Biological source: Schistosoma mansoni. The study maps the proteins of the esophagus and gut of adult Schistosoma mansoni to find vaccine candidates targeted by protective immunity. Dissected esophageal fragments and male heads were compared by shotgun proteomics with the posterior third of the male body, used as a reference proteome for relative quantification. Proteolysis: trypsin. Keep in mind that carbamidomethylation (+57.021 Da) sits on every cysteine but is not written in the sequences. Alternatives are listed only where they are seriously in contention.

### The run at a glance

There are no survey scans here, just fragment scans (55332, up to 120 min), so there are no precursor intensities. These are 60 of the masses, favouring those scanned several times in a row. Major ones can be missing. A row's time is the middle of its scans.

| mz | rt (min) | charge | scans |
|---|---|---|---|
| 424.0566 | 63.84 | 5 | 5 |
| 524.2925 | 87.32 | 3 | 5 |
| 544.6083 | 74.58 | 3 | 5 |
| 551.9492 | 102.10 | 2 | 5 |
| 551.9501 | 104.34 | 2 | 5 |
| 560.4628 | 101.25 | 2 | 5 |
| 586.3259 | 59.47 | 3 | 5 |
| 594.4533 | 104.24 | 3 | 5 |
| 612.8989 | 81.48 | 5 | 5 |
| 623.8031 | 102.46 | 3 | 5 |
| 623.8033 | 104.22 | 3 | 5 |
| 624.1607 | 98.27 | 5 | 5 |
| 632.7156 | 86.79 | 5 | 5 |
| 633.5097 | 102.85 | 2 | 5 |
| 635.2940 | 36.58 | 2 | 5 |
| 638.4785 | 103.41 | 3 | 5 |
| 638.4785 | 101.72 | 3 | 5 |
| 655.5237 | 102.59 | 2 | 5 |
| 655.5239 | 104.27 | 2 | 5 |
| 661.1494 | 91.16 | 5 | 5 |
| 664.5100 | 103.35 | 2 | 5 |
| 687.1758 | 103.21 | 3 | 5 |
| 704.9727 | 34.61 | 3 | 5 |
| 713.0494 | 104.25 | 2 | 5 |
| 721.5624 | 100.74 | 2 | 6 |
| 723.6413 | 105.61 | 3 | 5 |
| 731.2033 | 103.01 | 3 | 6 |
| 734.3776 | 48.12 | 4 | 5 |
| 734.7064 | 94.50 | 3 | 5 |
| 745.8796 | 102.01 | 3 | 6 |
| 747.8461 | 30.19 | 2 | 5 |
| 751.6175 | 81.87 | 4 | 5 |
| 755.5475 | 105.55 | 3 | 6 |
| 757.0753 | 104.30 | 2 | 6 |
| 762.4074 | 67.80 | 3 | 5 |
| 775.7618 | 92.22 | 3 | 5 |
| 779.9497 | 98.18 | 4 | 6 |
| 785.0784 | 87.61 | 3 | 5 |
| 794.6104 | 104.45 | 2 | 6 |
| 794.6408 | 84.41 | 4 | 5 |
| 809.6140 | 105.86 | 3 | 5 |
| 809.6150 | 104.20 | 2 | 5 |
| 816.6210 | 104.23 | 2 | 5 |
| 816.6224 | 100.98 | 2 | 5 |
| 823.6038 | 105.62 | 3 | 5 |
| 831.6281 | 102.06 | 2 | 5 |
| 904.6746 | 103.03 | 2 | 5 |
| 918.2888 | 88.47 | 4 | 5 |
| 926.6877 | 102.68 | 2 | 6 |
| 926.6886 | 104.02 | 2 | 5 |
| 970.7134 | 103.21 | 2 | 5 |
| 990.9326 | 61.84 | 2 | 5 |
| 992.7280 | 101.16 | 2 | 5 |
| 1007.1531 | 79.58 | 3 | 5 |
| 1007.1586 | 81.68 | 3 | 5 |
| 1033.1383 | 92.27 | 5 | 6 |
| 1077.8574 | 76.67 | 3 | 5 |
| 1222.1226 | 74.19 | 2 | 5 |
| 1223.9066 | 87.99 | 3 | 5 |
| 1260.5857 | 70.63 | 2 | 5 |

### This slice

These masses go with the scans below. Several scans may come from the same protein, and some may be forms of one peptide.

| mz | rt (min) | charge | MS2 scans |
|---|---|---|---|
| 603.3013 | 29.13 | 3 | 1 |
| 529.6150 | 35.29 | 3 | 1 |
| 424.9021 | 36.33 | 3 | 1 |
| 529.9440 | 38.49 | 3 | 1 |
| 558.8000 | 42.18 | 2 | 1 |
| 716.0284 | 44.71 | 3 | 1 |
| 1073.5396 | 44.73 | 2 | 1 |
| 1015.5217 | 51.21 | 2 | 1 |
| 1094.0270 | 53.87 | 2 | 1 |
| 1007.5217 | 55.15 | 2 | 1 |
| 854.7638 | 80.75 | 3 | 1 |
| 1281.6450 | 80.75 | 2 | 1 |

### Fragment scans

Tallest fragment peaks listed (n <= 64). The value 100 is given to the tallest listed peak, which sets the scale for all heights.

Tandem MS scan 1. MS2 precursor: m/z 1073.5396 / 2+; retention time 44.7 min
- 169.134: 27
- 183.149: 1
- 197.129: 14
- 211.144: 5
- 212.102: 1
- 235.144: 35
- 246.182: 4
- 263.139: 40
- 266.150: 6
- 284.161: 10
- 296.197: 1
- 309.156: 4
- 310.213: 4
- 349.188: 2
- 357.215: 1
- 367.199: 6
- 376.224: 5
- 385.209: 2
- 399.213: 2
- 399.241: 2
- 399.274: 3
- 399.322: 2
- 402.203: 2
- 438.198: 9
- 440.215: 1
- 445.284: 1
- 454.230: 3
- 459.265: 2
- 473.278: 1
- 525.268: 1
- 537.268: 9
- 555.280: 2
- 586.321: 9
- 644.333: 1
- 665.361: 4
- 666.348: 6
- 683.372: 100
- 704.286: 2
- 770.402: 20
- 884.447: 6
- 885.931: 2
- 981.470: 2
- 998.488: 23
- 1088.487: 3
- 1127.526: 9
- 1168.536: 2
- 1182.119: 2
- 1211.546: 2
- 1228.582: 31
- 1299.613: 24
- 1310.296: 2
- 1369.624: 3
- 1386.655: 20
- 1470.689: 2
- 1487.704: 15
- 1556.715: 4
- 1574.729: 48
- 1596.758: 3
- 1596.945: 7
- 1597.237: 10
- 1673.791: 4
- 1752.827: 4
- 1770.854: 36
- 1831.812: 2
Ions assigned: y2 (246.182); y5 (586.321); y6 (683.372); y7 (770.402); y8 (884.447); y9 (998.488); y10 (1127.526); y11 (1228.582); y12 (1299.613); y13 (1386.655); y14 (1487.704); y15 (1574.729); y16 (1673.791); y17 (1770.854); y17²⁺ (885.931); b2 (263.139); b3 (376.224); b4 (473.278); y3-H2O (357.215); y6-H2O (665.361); y6-NH3 (666.348); y9-NH3 (981.470); y11-NH3 (1211.546); y13-NH3 (1369.624); y15-H2O (1556.715); y17-H2O (1752.827); a2 (235.144); a4 (445.284); internal-PV-CO (169.134); internal-LP-CO (183.149); internal-PV (197.129); internal-LP (211.144); internal-PN (212.102); internal-PVS-H2O (266.150); internal-PVS (284.161); internal-PPN (309.156); internal-LPV (310.213); internal-PVST (385.209); internal-PPNE (438.198); internal-PNEV (440.215); internal-PPNEV (537.268)
Leading candidate: VYLPVSTSATENNSPPNEVK - 99%
Source protein: FERM domain-containing protein (A0A5K4F9X8)

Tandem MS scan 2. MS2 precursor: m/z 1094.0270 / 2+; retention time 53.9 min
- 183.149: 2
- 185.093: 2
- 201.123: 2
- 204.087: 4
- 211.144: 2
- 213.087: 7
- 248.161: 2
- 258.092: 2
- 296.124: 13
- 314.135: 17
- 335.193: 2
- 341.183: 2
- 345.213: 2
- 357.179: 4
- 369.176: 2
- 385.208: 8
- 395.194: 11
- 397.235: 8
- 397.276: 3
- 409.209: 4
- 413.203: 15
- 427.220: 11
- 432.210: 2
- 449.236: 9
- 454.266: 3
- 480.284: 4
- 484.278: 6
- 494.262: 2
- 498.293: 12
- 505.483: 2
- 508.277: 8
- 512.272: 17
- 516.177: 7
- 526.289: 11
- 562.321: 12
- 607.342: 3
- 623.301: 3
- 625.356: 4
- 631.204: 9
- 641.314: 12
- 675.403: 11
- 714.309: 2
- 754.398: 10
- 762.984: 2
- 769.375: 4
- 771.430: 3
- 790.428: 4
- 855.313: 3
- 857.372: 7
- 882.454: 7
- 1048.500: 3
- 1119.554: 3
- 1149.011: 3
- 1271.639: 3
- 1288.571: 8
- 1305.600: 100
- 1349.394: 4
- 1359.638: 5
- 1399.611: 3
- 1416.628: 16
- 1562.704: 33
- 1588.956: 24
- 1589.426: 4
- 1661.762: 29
Ions assigned: y2 (248.161); y3 (335.193); y4 (449.236); y5 (562.321); y6 (675.403); y7 (790.428); y11 (1305.600); y13 (1562.704); y14 (1661.762); b2 (211.144); b4 (427.220); b5 (526.289); b6 (625.356); b7 (754.398); b8 (882.454); y4-NH3 (432.210); y11-NH3 (1288.571); y12-NH3 (1416.628); b4-H2O (409.209); b5-H2O (508.277); b6-H2O (607.342); a2 (183.149); a5 (498.293); internal-PD-CO (185.093); internal-TV (201.123); internal-PD (213.087); internal-PC (258.092); internal-PDT-H2O (296.124); internal-PDT (314.135); internal-VEQ (357.179); internal-PDTV (413.203); internal-PDTVV (512.272); internal-PCEE (516.177); internal-PCEED (631.204); internal-PDTVVE (641.314)
Leading candidate: IPDTVVEQPCEEDLLNSTK - 99%
Source protein: FERM domain-containing protein (A0A5K4F9X8)

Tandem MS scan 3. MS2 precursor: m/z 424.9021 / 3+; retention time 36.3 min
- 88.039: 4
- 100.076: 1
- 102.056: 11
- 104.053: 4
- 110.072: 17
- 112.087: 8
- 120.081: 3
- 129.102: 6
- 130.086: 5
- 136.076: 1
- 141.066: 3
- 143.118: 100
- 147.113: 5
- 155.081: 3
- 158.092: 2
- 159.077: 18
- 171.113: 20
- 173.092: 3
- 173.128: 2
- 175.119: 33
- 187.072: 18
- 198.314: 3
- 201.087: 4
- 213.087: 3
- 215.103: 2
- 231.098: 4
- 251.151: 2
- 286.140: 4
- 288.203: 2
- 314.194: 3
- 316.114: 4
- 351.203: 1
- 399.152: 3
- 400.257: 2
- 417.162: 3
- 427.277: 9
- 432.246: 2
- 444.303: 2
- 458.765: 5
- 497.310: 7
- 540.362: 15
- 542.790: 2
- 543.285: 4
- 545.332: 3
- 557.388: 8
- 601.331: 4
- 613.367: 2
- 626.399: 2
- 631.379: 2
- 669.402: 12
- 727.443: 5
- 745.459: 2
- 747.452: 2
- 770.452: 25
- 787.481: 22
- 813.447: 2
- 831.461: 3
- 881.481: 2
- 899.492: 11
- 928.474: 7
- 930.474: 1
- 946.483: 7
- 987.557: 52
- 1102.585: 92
Ions assigned: y1 (175.119); y3 (444.303); y4 (557.388); y6 (787.481); y7²⁺ (458.765); y8 (987.557); y9 (1102.585); y10²⁺ (601.331); b2 (171.113); b3 (286.140); y1-NH3 (158.092); y2-NH3 (314.194); y3-NH3 (427.277); y4-NH3 (540.362); y5-NH3 (669.402); y6-NH3 (770.452); y7-NH3 (899.492); y9-H2O²⁺ (542.790); y9-NH3²⁺ (543.285); a2 (143.118); internal-DA-CO (159.077); internal-AE-CO (173.092); internal-DA (187.072); internal-AE (201.087); internal-ET-H2O (213.087); internal-VD (215.103); internal-ET (231.098); internal-DAE (316.114); internal-DAET (417.162); Imm-D (88.039); Imm-E (102.056); Imm-R-NH3 (112.087)
Leading candidate: AVDAETELLRR - 99%
Source protein: FERM domain-containing protein (A0A5K4F9X8)

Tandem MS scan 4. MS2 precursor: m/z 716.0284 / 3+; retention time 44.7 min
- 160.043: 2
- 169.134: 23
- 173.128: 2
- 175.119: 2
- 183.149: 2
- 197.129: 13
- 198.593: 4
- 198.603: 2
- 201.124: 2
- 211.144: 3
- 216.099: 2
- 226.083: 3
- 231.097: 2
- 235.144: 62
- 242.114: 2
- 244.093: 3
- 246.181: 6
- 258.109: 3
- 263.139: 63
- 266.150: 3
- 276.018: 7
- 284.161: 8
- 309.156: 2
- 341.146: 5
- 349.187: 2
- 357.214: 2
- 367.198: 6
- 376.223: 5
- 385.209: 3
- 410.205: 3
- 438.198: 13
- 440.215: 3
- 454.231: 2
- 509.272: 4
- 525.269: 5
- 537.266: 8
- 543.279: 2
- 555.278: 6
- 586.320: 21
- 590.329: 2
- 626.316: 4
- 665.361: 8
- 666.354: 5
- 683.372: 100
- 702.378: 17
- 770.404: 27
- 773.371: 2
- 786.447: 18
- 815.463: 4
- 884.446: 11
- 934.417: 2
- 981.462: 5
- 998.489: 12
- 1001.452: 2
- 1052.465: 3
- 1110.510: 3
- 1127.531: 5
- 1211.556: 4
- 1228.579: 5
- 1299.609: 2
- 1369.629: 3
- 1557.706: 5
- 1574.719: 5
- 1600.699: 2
Same neutral mass as scan 1, at another charge and at about the same time. Recurring here: scan 1's y6, y7, y8, y9, y10, y11, y12 and y15.
Ions assigned: y2 (246.181); y5 (586.320); y6 (683.372); y7 (770.404); y8 (884.446); y9 (998.489); y10 (1127.531); y11 (1228.579); y12 (1299.609); y15 (1574.719); b2 (263.139); b3 (376.223); y3-H2O (357.214); y6-H2O (665.361); y9-NH3 (981.462); y10-NH3 (1110.510); y11-NH3 (1211.556); y13-NH3 (1369.629); y15-NH3 (1557.706); a2 (235.144); internal-PV-CO (169.134); internal-LP-CO (183.149); internal-PV (197.129); internal-LP (211.144); internal-EN-CO (216.099); internal-EN-H2O (226.083); internal-TE (231.097); internal-EN (244.093); internal-PVS-H2O (266.150); internal-PVS (284.161); internal-PPN (309.156); internal-PNE (341.146); internal-PVST (385.209); internal-PPNE (438.198); internal-PNEV (440.215); internal-PPNEV (537.266); internal-PVSTSA (543.279)
Leading candidate: VYLPVSTSATENNSPPNEVK - 99%
Source protein: FERM domain-containing protein (A0A5K4F9X8)

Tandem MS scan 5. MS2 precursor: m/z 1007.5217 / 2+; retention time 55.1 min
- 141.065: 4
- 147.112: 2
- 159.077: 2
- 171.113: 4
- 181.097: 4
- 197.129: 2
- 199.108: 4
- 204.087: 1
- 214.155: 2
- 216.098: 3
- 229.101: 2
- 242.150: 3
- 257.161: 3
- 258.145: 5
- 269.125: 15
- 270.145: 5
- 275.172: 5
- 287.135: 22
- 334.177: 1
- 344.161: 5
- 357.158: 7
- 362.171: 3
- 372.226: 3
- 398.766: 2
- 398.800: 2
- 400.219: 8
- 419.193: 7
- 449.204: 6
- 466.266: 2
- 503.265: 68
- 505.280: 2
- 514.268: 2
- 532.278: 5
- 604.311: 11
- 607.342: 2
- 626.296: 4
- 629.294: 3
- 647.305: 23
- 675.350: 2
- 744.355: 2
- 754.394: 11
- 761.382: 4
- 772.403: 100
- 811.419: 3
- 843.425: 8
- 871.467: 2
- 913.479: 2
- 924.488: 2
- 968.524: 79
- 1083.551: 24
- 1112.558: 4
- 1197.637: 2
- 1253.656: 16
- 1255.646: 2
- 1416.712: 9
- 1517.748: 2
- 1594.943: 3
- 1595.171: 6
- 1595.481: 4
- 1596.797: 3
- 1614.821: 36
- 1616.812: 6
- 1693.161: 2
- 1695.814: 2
Ions assigned: y1 (147.112); y2 (275.172); y4 (503.265); y5 (604.311); y6 (675.350); y7 (772.403); y8 (871.467); y9 (968.524); y10 (1083.551); y12 (1253.656); y13 (1416.712); y15 (1614.821); b2 (159.077); b3 (287.135); b4 (400.219); b7 (761.382); y2-H2O (257.161); y2-NH3 (258.145); y7-H2O (754.394); y15-H2O (1596.797); b2-H2O (141.065); b3-H2O (269.125); b7-NH3 (744.355); b9-H2O (913.479); a4 (372.226); internal-GI (171.113); internal-PT-H2O (181.097); internal-PV (197.129); internal-PT (199.108); internal-QL-CO (214.155); internal-SQ (216.098); internal-PM (229.101); internal-QL (242.150); internal-PAT (270.145); internal-YGI (334.177); internal-PTY-H2O (344.161); internal-PMQ (357.158); internal-PTY (362.171); internal-PTYG (419.193); internal-YGID (449.204); internal-PVPAT (466.266); internal-PTYGI (532.278); internal-PATPMQ (626.296); internal-PTYGID (647.305)
Leading candidate: ASQLPTYGIDPVPATPMQK - 99%
Source protein: FERM domain-containing protein (A0A5K4F9X8)

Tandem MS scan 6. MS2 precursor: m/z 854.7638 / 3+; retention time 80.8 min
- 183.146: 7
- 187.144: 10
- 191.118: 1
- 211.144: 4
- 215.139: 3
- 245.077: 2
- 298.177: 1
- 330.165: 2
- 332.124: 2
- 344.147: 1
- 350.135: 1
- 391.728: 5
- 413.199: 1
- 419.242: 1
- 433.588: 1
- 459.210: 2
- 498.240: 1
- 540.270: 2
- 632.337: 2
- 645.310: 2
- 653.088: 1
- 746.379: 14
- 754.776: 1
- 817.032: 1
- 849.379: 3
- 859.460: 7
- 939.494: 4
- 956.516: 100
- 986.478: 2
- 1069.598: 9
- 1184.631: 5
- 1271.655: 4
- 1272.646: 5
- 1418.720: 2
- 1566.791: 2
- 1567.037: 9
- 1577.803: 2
Ions assigned: y5 (632.337); y6 (746.379); y7 (859.460); y8 (956.516); y9 (1069.598); y10 (1184.631); y11 (1271.655); y12 (1418.720); b2 (215.139); b3 (330.165); b4 (459.210); b6 (645.310); b9 (986.478); y8-NH3 (939.494); b5-H2O (540.270); a2 (187.144); internal-PL (211.144); internal-DE (245.077); internal-SPL (298.177); internal-FSD-H2O (332.124); internal-DEV (344.147); internal-FSD (350.135)
Leading candidate: TLDEVSPLMSAFSDIPINTNIER - 99%
Source protein: FERM domain-containing protein (A0A5K4F9X8)

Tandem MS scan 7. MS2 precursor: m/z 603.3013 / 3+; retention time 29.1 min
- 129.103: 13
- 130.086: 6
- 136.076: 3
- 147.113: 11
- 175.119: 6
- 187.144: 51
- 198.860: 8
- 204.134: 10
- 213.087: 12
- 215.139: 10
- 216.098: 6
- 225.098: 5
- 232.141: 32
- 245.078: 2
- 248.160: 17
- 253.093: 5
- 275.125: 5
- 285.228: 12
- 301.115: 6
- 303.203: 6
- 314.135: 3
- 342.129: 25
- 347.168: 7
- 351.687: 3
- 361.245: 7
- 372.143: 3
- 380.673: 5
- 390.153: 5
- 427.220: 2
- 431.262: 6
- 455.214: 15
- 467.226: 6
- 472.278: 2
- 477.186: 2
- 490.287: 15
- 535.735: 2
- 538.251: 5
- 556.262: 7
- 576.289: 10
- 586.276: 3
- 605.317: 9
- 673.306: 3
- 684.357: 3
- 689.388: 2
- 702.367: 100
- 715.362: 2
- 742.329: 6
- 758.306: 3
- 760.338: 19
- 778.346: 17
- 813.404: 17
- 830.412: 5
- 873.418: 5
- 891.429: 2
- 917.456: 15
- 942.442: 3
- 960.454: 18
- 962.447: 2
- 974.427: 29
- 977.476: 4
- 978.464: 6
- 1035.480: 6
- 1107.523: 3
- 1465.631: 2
Ions assigned: y1 (147.113); y2 (248.160); y3 (361.245); y4 (490.287); y5 (605.317); y6 (702.367); y6²⁺ (351.687); y8 (917.456); b2 (215.139); b4 (467.226); b7 (778.346); b8 (891.429); b9 (978.464); y1-H2O (129.103); y1-NH3 (130.086); y4-H2O (472.278); y6-H2O (684.357); y7-NH3 (813.404); b5-H2O (586.276); b6-H2O (673.306); b7-H2O (760.338); b7-H2O²⁺ (380.673); b8-H2O (873.418); b9-H2O (960.454); a2 (187.144); internal-PD (213.087); internal-SQ (216.098); internal-HS (225.098); internal-DE (245.078); internal-DH (253.093); internal-HH (275.125); internal-PDE (342.129); internal-DHH (390.153); internal-PDEL (455.214); internal-DHHS (477.186); internal-PDELT (556.262)
Leading candidate: TLDHHSSLSQPDELTK - 99%
Source protein: FERM domain-containing protein (A0A5K4F9X8)

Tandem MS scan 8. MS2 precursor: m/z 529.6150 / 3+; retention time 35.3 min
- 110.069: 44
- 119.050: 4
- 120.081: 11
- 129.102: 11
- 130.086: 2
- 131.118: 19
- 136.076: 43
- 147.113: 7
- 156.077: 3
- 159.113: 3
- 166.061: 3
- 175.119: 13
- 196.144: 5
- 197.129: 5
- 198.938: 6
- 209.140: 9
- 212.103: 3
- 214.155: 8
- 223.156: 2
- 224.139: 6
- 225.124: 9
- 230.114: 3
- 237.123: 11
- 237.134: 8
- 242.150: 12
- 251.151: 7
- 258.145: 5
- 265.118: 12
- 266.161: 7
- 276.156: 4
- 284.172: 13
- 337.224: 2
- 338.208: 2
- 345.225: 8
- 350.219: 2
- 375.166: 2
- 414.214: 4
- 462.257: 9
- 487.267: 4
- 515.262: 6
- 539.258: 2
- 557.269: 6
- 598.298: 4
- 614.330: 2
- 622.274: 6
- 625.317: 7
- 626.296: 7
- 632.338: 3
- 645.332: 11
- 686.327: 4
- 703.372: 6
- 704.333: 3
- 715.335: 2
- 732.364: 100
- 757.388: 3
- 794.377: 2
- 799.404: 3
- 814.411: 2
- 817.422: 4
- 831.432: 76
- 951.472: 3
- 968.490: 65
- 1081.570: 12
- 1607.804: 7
Ions assigned: y1 (175.119); y3 (345.225); y6 (645.332); y7 (732.364); y8 (831.432); y9 (968.490); y10 (1081.570); b2 (242.150); y7-NH3 (715.335); y8-NH3 (814.411); y9-NH3 (951.472); b2-H2O (224.139); b2-NH3 (225.124); a2 (214.155); internal-HV-CO (209.140); internal-QT-H2O (212.103); internal-IH-CO (223.156); internal-QT (230.114); internal-TY-CO (237.123); internal-HV (237.134); internal-IH (251.151); internal-TY (265.118); internal-IHV (350.219); internal-YIH (414.214); internal-TYIH (515.262); Imm-H (110.069); Imm-Y (136.076)
Leading candidate: IQTYIHVSNGEAVR - 99%
Source protein: FERM domain-containing protein (A0A5K4F9X8)

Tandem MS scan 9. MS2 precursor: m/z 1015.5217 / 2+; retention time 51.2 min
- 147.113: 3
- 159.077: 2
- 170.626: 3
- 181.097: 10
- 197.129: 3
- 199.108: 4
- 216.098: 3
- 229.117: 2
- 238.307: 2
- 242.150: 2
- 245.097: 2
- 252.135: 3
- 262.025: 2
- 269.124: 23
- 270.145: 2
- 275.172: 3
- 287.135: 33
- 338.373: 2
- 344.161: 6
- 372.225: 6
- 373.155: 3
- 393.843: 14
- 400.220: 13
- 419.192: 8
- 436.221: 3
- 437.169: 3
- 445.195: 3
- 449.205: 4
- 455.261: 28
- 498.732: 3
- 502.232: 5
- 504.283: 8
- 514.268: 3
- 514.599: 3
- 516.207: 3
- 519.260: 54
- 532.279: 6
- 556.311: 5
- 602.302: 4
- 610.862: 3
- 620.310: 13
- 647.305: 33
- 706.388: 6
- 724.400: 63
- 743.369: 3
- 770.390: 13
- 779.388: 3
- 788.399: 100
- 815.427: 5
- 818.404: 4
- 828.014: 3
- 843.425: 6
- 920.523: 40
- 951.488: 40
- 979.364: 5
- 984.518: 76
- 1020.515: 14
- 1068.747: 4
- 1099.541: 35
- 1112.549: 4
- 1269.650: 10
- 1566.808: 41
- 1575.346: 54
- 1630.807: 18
Against scan 5, the neutral mass is about 16.00 Da heavier. Recurring here: that scan's b2, b3, b4, y1 and y2. Moved by the same mass: that scan's y4 to 519.260, y5 to 620.310, y7 to 788.399, y9 to 984.518, y10 to 1099.541.
Ions assigned: y1 (147.113); y2 (275.172); y4 (519.260); y5 (620.310); y7 (788.399); y9 (984.518); y10 (1099.541); y12 (1269.650); y15 (1630.807); b2 (159.077); b3 (287.135); b4 (400.220); b8 (818.404); y4-CH4SO (455.261); y4-NH3 (502.232); y5-CH4SO (556.311); y5-H2O (602.302); y7-CH4SO (724.400); y7-H2O (770.390); y9-CH4SO (920.523); y15-CH4SO (1566.808); b3-H2O (269.124); b7-H2O (743.369); a4 (372.225); internal-PT-H2O (181.097); internal-PV (197.129); internal-PT (199.108); internal-SQ (216.098); internal-ID (229.117); internal-QL (242.150); internal-PM(+15.99) (245.097); internal-PAT-H2O (252.135); internal-PAT (270.145); internal-PM(+15.99)Q (373.155); internal-PTYG (419.192); internal-YGID (449.205); internal-PTYGI (532.279); internal-PTYGID (647.305)
Leading candidate: ASQLPTYGIDPVPATPM(+15.99)QK - 99%
Source protein: FERM domain-containing protein (A0A5K4F9X8)

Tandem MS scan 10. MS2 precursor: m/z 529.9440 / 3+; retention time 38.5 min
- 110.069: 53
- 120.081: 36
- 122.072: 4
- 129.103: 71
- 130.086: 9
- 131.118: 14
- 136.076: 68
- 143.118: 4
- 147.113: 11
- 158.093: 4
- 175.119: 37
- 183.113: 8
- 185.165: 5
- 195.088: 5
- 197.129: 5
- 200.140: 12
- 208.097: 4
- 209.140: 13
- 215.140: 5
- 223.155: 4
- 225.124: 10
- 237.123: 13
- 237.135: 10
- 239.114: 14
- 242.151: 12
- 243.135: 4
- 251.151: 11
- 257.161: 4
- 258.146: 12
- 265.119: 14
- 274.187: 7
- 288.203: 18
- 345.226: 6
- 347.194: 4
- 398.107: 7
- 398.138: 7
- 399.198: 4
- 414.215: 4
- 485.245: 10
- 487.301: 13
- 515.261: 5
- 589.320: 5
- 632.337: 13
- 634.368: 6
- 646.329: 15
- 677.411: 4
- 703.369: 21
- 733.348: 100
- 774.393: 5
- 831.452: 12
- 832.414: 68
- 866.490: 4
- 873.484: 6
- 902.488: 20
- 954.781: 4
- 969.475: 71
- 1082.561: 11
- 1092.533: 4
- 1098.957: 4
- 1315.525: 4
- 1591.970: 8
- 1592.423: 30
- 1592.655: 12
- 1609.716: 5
Against scan 8, the neutral mass is about 0.99 Da heavier. Shared peaks include scan 8's b2, y1 and y3. Shifted by that mass: that scan's y7 to 733.348, y8 to 832.414, y9 to 969.475, y10 to 1082.561.
Ions assigned: y1 (175.119); y2 (274.187); y3 (345.226); y7 (733.348); y8 (832.414); y9 (969.475); y9²⁺ (485.245); y10 (1082.561); b2 (242.151); y1-NH3 (158.093); y2-NH3 (257.161); b2-NH3 (225.124); internal-HV-CO (209.140); internal-IH-CO (223.155); internal-TY-CO (237.123); internal-HV (237.135); internal-IH (251.151); internal-TY (265.119); internal-YIH (414.215); internal-TYIH (515.261); Imm-Y (136.076)
Leading candidate: IQTYIHVSN(+0.98)GEAVR - 95%
Source protein: FERM domain-containing protein (A0A5K4F9X8)

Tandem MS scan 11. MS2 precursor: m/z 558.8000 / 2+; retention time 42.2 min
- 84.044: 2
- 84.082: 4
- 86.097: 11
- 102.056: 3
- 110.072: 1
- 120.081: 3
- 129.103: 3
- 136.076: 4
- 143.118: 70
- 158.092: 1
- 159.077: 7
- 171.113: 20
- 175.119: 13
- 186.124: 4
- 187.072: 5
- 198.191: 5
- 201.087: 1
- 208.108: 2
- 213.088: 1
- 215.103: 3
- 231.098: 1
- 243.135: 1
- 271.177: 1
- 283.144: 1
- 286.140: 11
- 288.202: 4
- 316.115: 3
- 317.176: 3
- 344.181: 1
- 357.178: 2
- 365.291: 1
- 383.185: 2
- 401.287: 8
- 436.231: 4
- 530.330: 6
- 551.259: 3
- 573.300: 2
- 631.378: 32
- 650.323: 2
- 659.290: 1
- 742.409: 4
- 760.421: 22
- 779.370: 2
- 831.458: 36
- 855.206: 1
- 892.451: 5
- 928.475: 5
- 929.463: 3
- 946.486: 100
Relative to scan 3, this peptide measures about 156.10 Da lighter. The peaks in common include scan 3's b2, b3 and y1. Shifted by that mass: that scan's y3 to 288.202 (y2 here), y4 to 401.287 (y3 here), y6 to 631.378 (y5 here), y8 to 831.458 (y7 here), y9 to 946.486 (y8 here).
Ions assigned: y1 (175.119); y2 (288.202); y3 (401.287); y4 (530.330); y5 (631.378); y6 (760.421); y7 (831.458); y8 (946.486); b2 (171.113); b3 (286.140); b4 (357.178); y1-NH3 (158.092); y2-NH3 (271.177); y6-H2O (742.409); y8-H2O (928.475); y8-NH3 (929.463); a2 (143.118); internal-DA-CO (159.077); internal-DA (187.072); internal-AE (201.087); internal-ET-H2O (213.088); internal-VD (215.103); internal-ET (231.098); internal-EL (243.135); internal-DAE (316.115); internal-TEL (344.181); Imm-E-H2O (84.044); Imm-L/I (86.097); Imm-E (102.056)
Leading candidate: AVDAETELLR - 99%
Source protein: FERM domain-containing protein (A0A5K4F9X8)

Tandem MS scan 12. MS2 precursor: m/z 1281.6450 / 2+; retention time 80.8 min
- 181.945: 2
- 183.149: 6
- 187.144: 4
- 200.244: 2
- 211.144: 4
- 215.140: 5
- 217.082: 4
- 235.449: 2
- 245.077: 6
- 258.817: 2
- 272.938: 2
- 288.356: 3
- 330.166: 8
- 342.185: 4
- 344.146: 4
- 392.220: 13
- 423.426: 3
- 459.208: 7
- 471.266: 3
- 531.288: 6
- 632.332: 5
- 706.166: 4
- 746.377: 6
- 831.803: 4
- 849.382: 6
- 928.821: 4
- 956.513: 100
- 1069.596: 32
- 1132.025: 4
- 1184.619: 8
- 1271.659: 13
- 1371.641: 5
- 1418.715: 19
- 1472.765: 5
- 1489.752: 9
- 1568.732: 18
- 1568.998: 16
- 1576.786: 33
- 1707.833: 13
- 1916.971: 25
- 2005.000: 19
The same neutral mass as scan 6, at another charge and at about the same time. Shared peaks include scan 6's b4, y5, y6, y8, y9, y10, y11 and y12.
Ions assigned: y4 (531.288); y5 (632.332); y6 (746.377); y8 (956.513); y9 (1069.596); y10 (1184.619); y11 (1271.659); y12 (1418.715); y13 (1489.752); y14 (1576.786); y15 (1707.833); y18 (2005.000); b2 (215.140); b3 (330.166); b4 (459.208); a2 (187.144); internal-PL-CO (183.149); internal-PL (211.144); internal-DE-CO (217.082); internal-DE (245.077); internal-PLM (342.185); internal-DEV (344.146)
Leading candidate: TLDEVSPLMSAFSDIPINTNIER - 99%
Source protein: FERM domain-containing protein (A0A5K4F9X8)

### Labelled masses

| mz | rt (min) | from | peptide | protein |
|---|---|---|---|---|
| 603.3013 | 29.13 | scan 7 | TLDHHSSLSQPDELTK | FERM domain-containing protein (A0A5K4F9X8) |
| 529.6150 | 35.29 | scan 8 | IQTYIHVSNGEAVR | FERM domain-containing protein (A0A5K4F9X8) |
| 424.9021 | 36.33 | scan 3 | AVDAETELLRR | FERM domain-containing protein (A0A5K4F9X8) |
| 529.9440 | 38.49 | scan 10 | IQTYIHVSN(+0.98)GEAVR | FERM domain-containing protein (A0A5K4F9X8) |
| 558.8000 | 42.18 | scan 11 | AVDAETELLR | FERM domain-containing protein (A0A5K4F9X8) |
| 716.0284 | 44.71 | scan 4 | VYLPVSTSATENNSPPNEVK | FERM domain-containing protein (A0A5K4F9X8) |
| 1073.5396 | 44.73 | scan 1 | VYLPVSTSATENNSPPNEVK | FERM domain-containing protein (A0A5K4F9X8) |
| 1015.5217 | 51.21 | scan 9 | ASQLPTYGIDPVPATPM(+15.99)QK | FERM domain-containing protein (A0A5K4F9X8) |
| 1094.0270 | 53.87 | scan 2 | IPDTVVEQPCEEDLLNSTK | FERM domain-containing protein (A0A5K4F9X8) |
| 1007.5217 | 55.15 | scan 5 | ASQLPTYGIDPVPATPMQK | FERM domain-containing protein (A0A5K4F9X8) |
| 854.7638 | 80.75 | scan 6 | TLDEVSPLMSAFSDIPINTNIER | FERM domain-containing protein (A0A5K4F9X8) |
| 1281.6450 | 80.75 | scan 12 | TLDEVSPLMSAFSDIPINTNIER | FERM domain-containing protein (A0A5K4F9X8) |

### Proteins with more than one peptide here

- Scans 1, 2, 3, 4, 5, 6, 7, 8, 9, 10, 11 and 12: 8 peptides of FERM domain-containing protein (A0A5K4F9X8). These scans cover residues 263-312, 515-556, 642-657 and 660-673 of its 810 residues.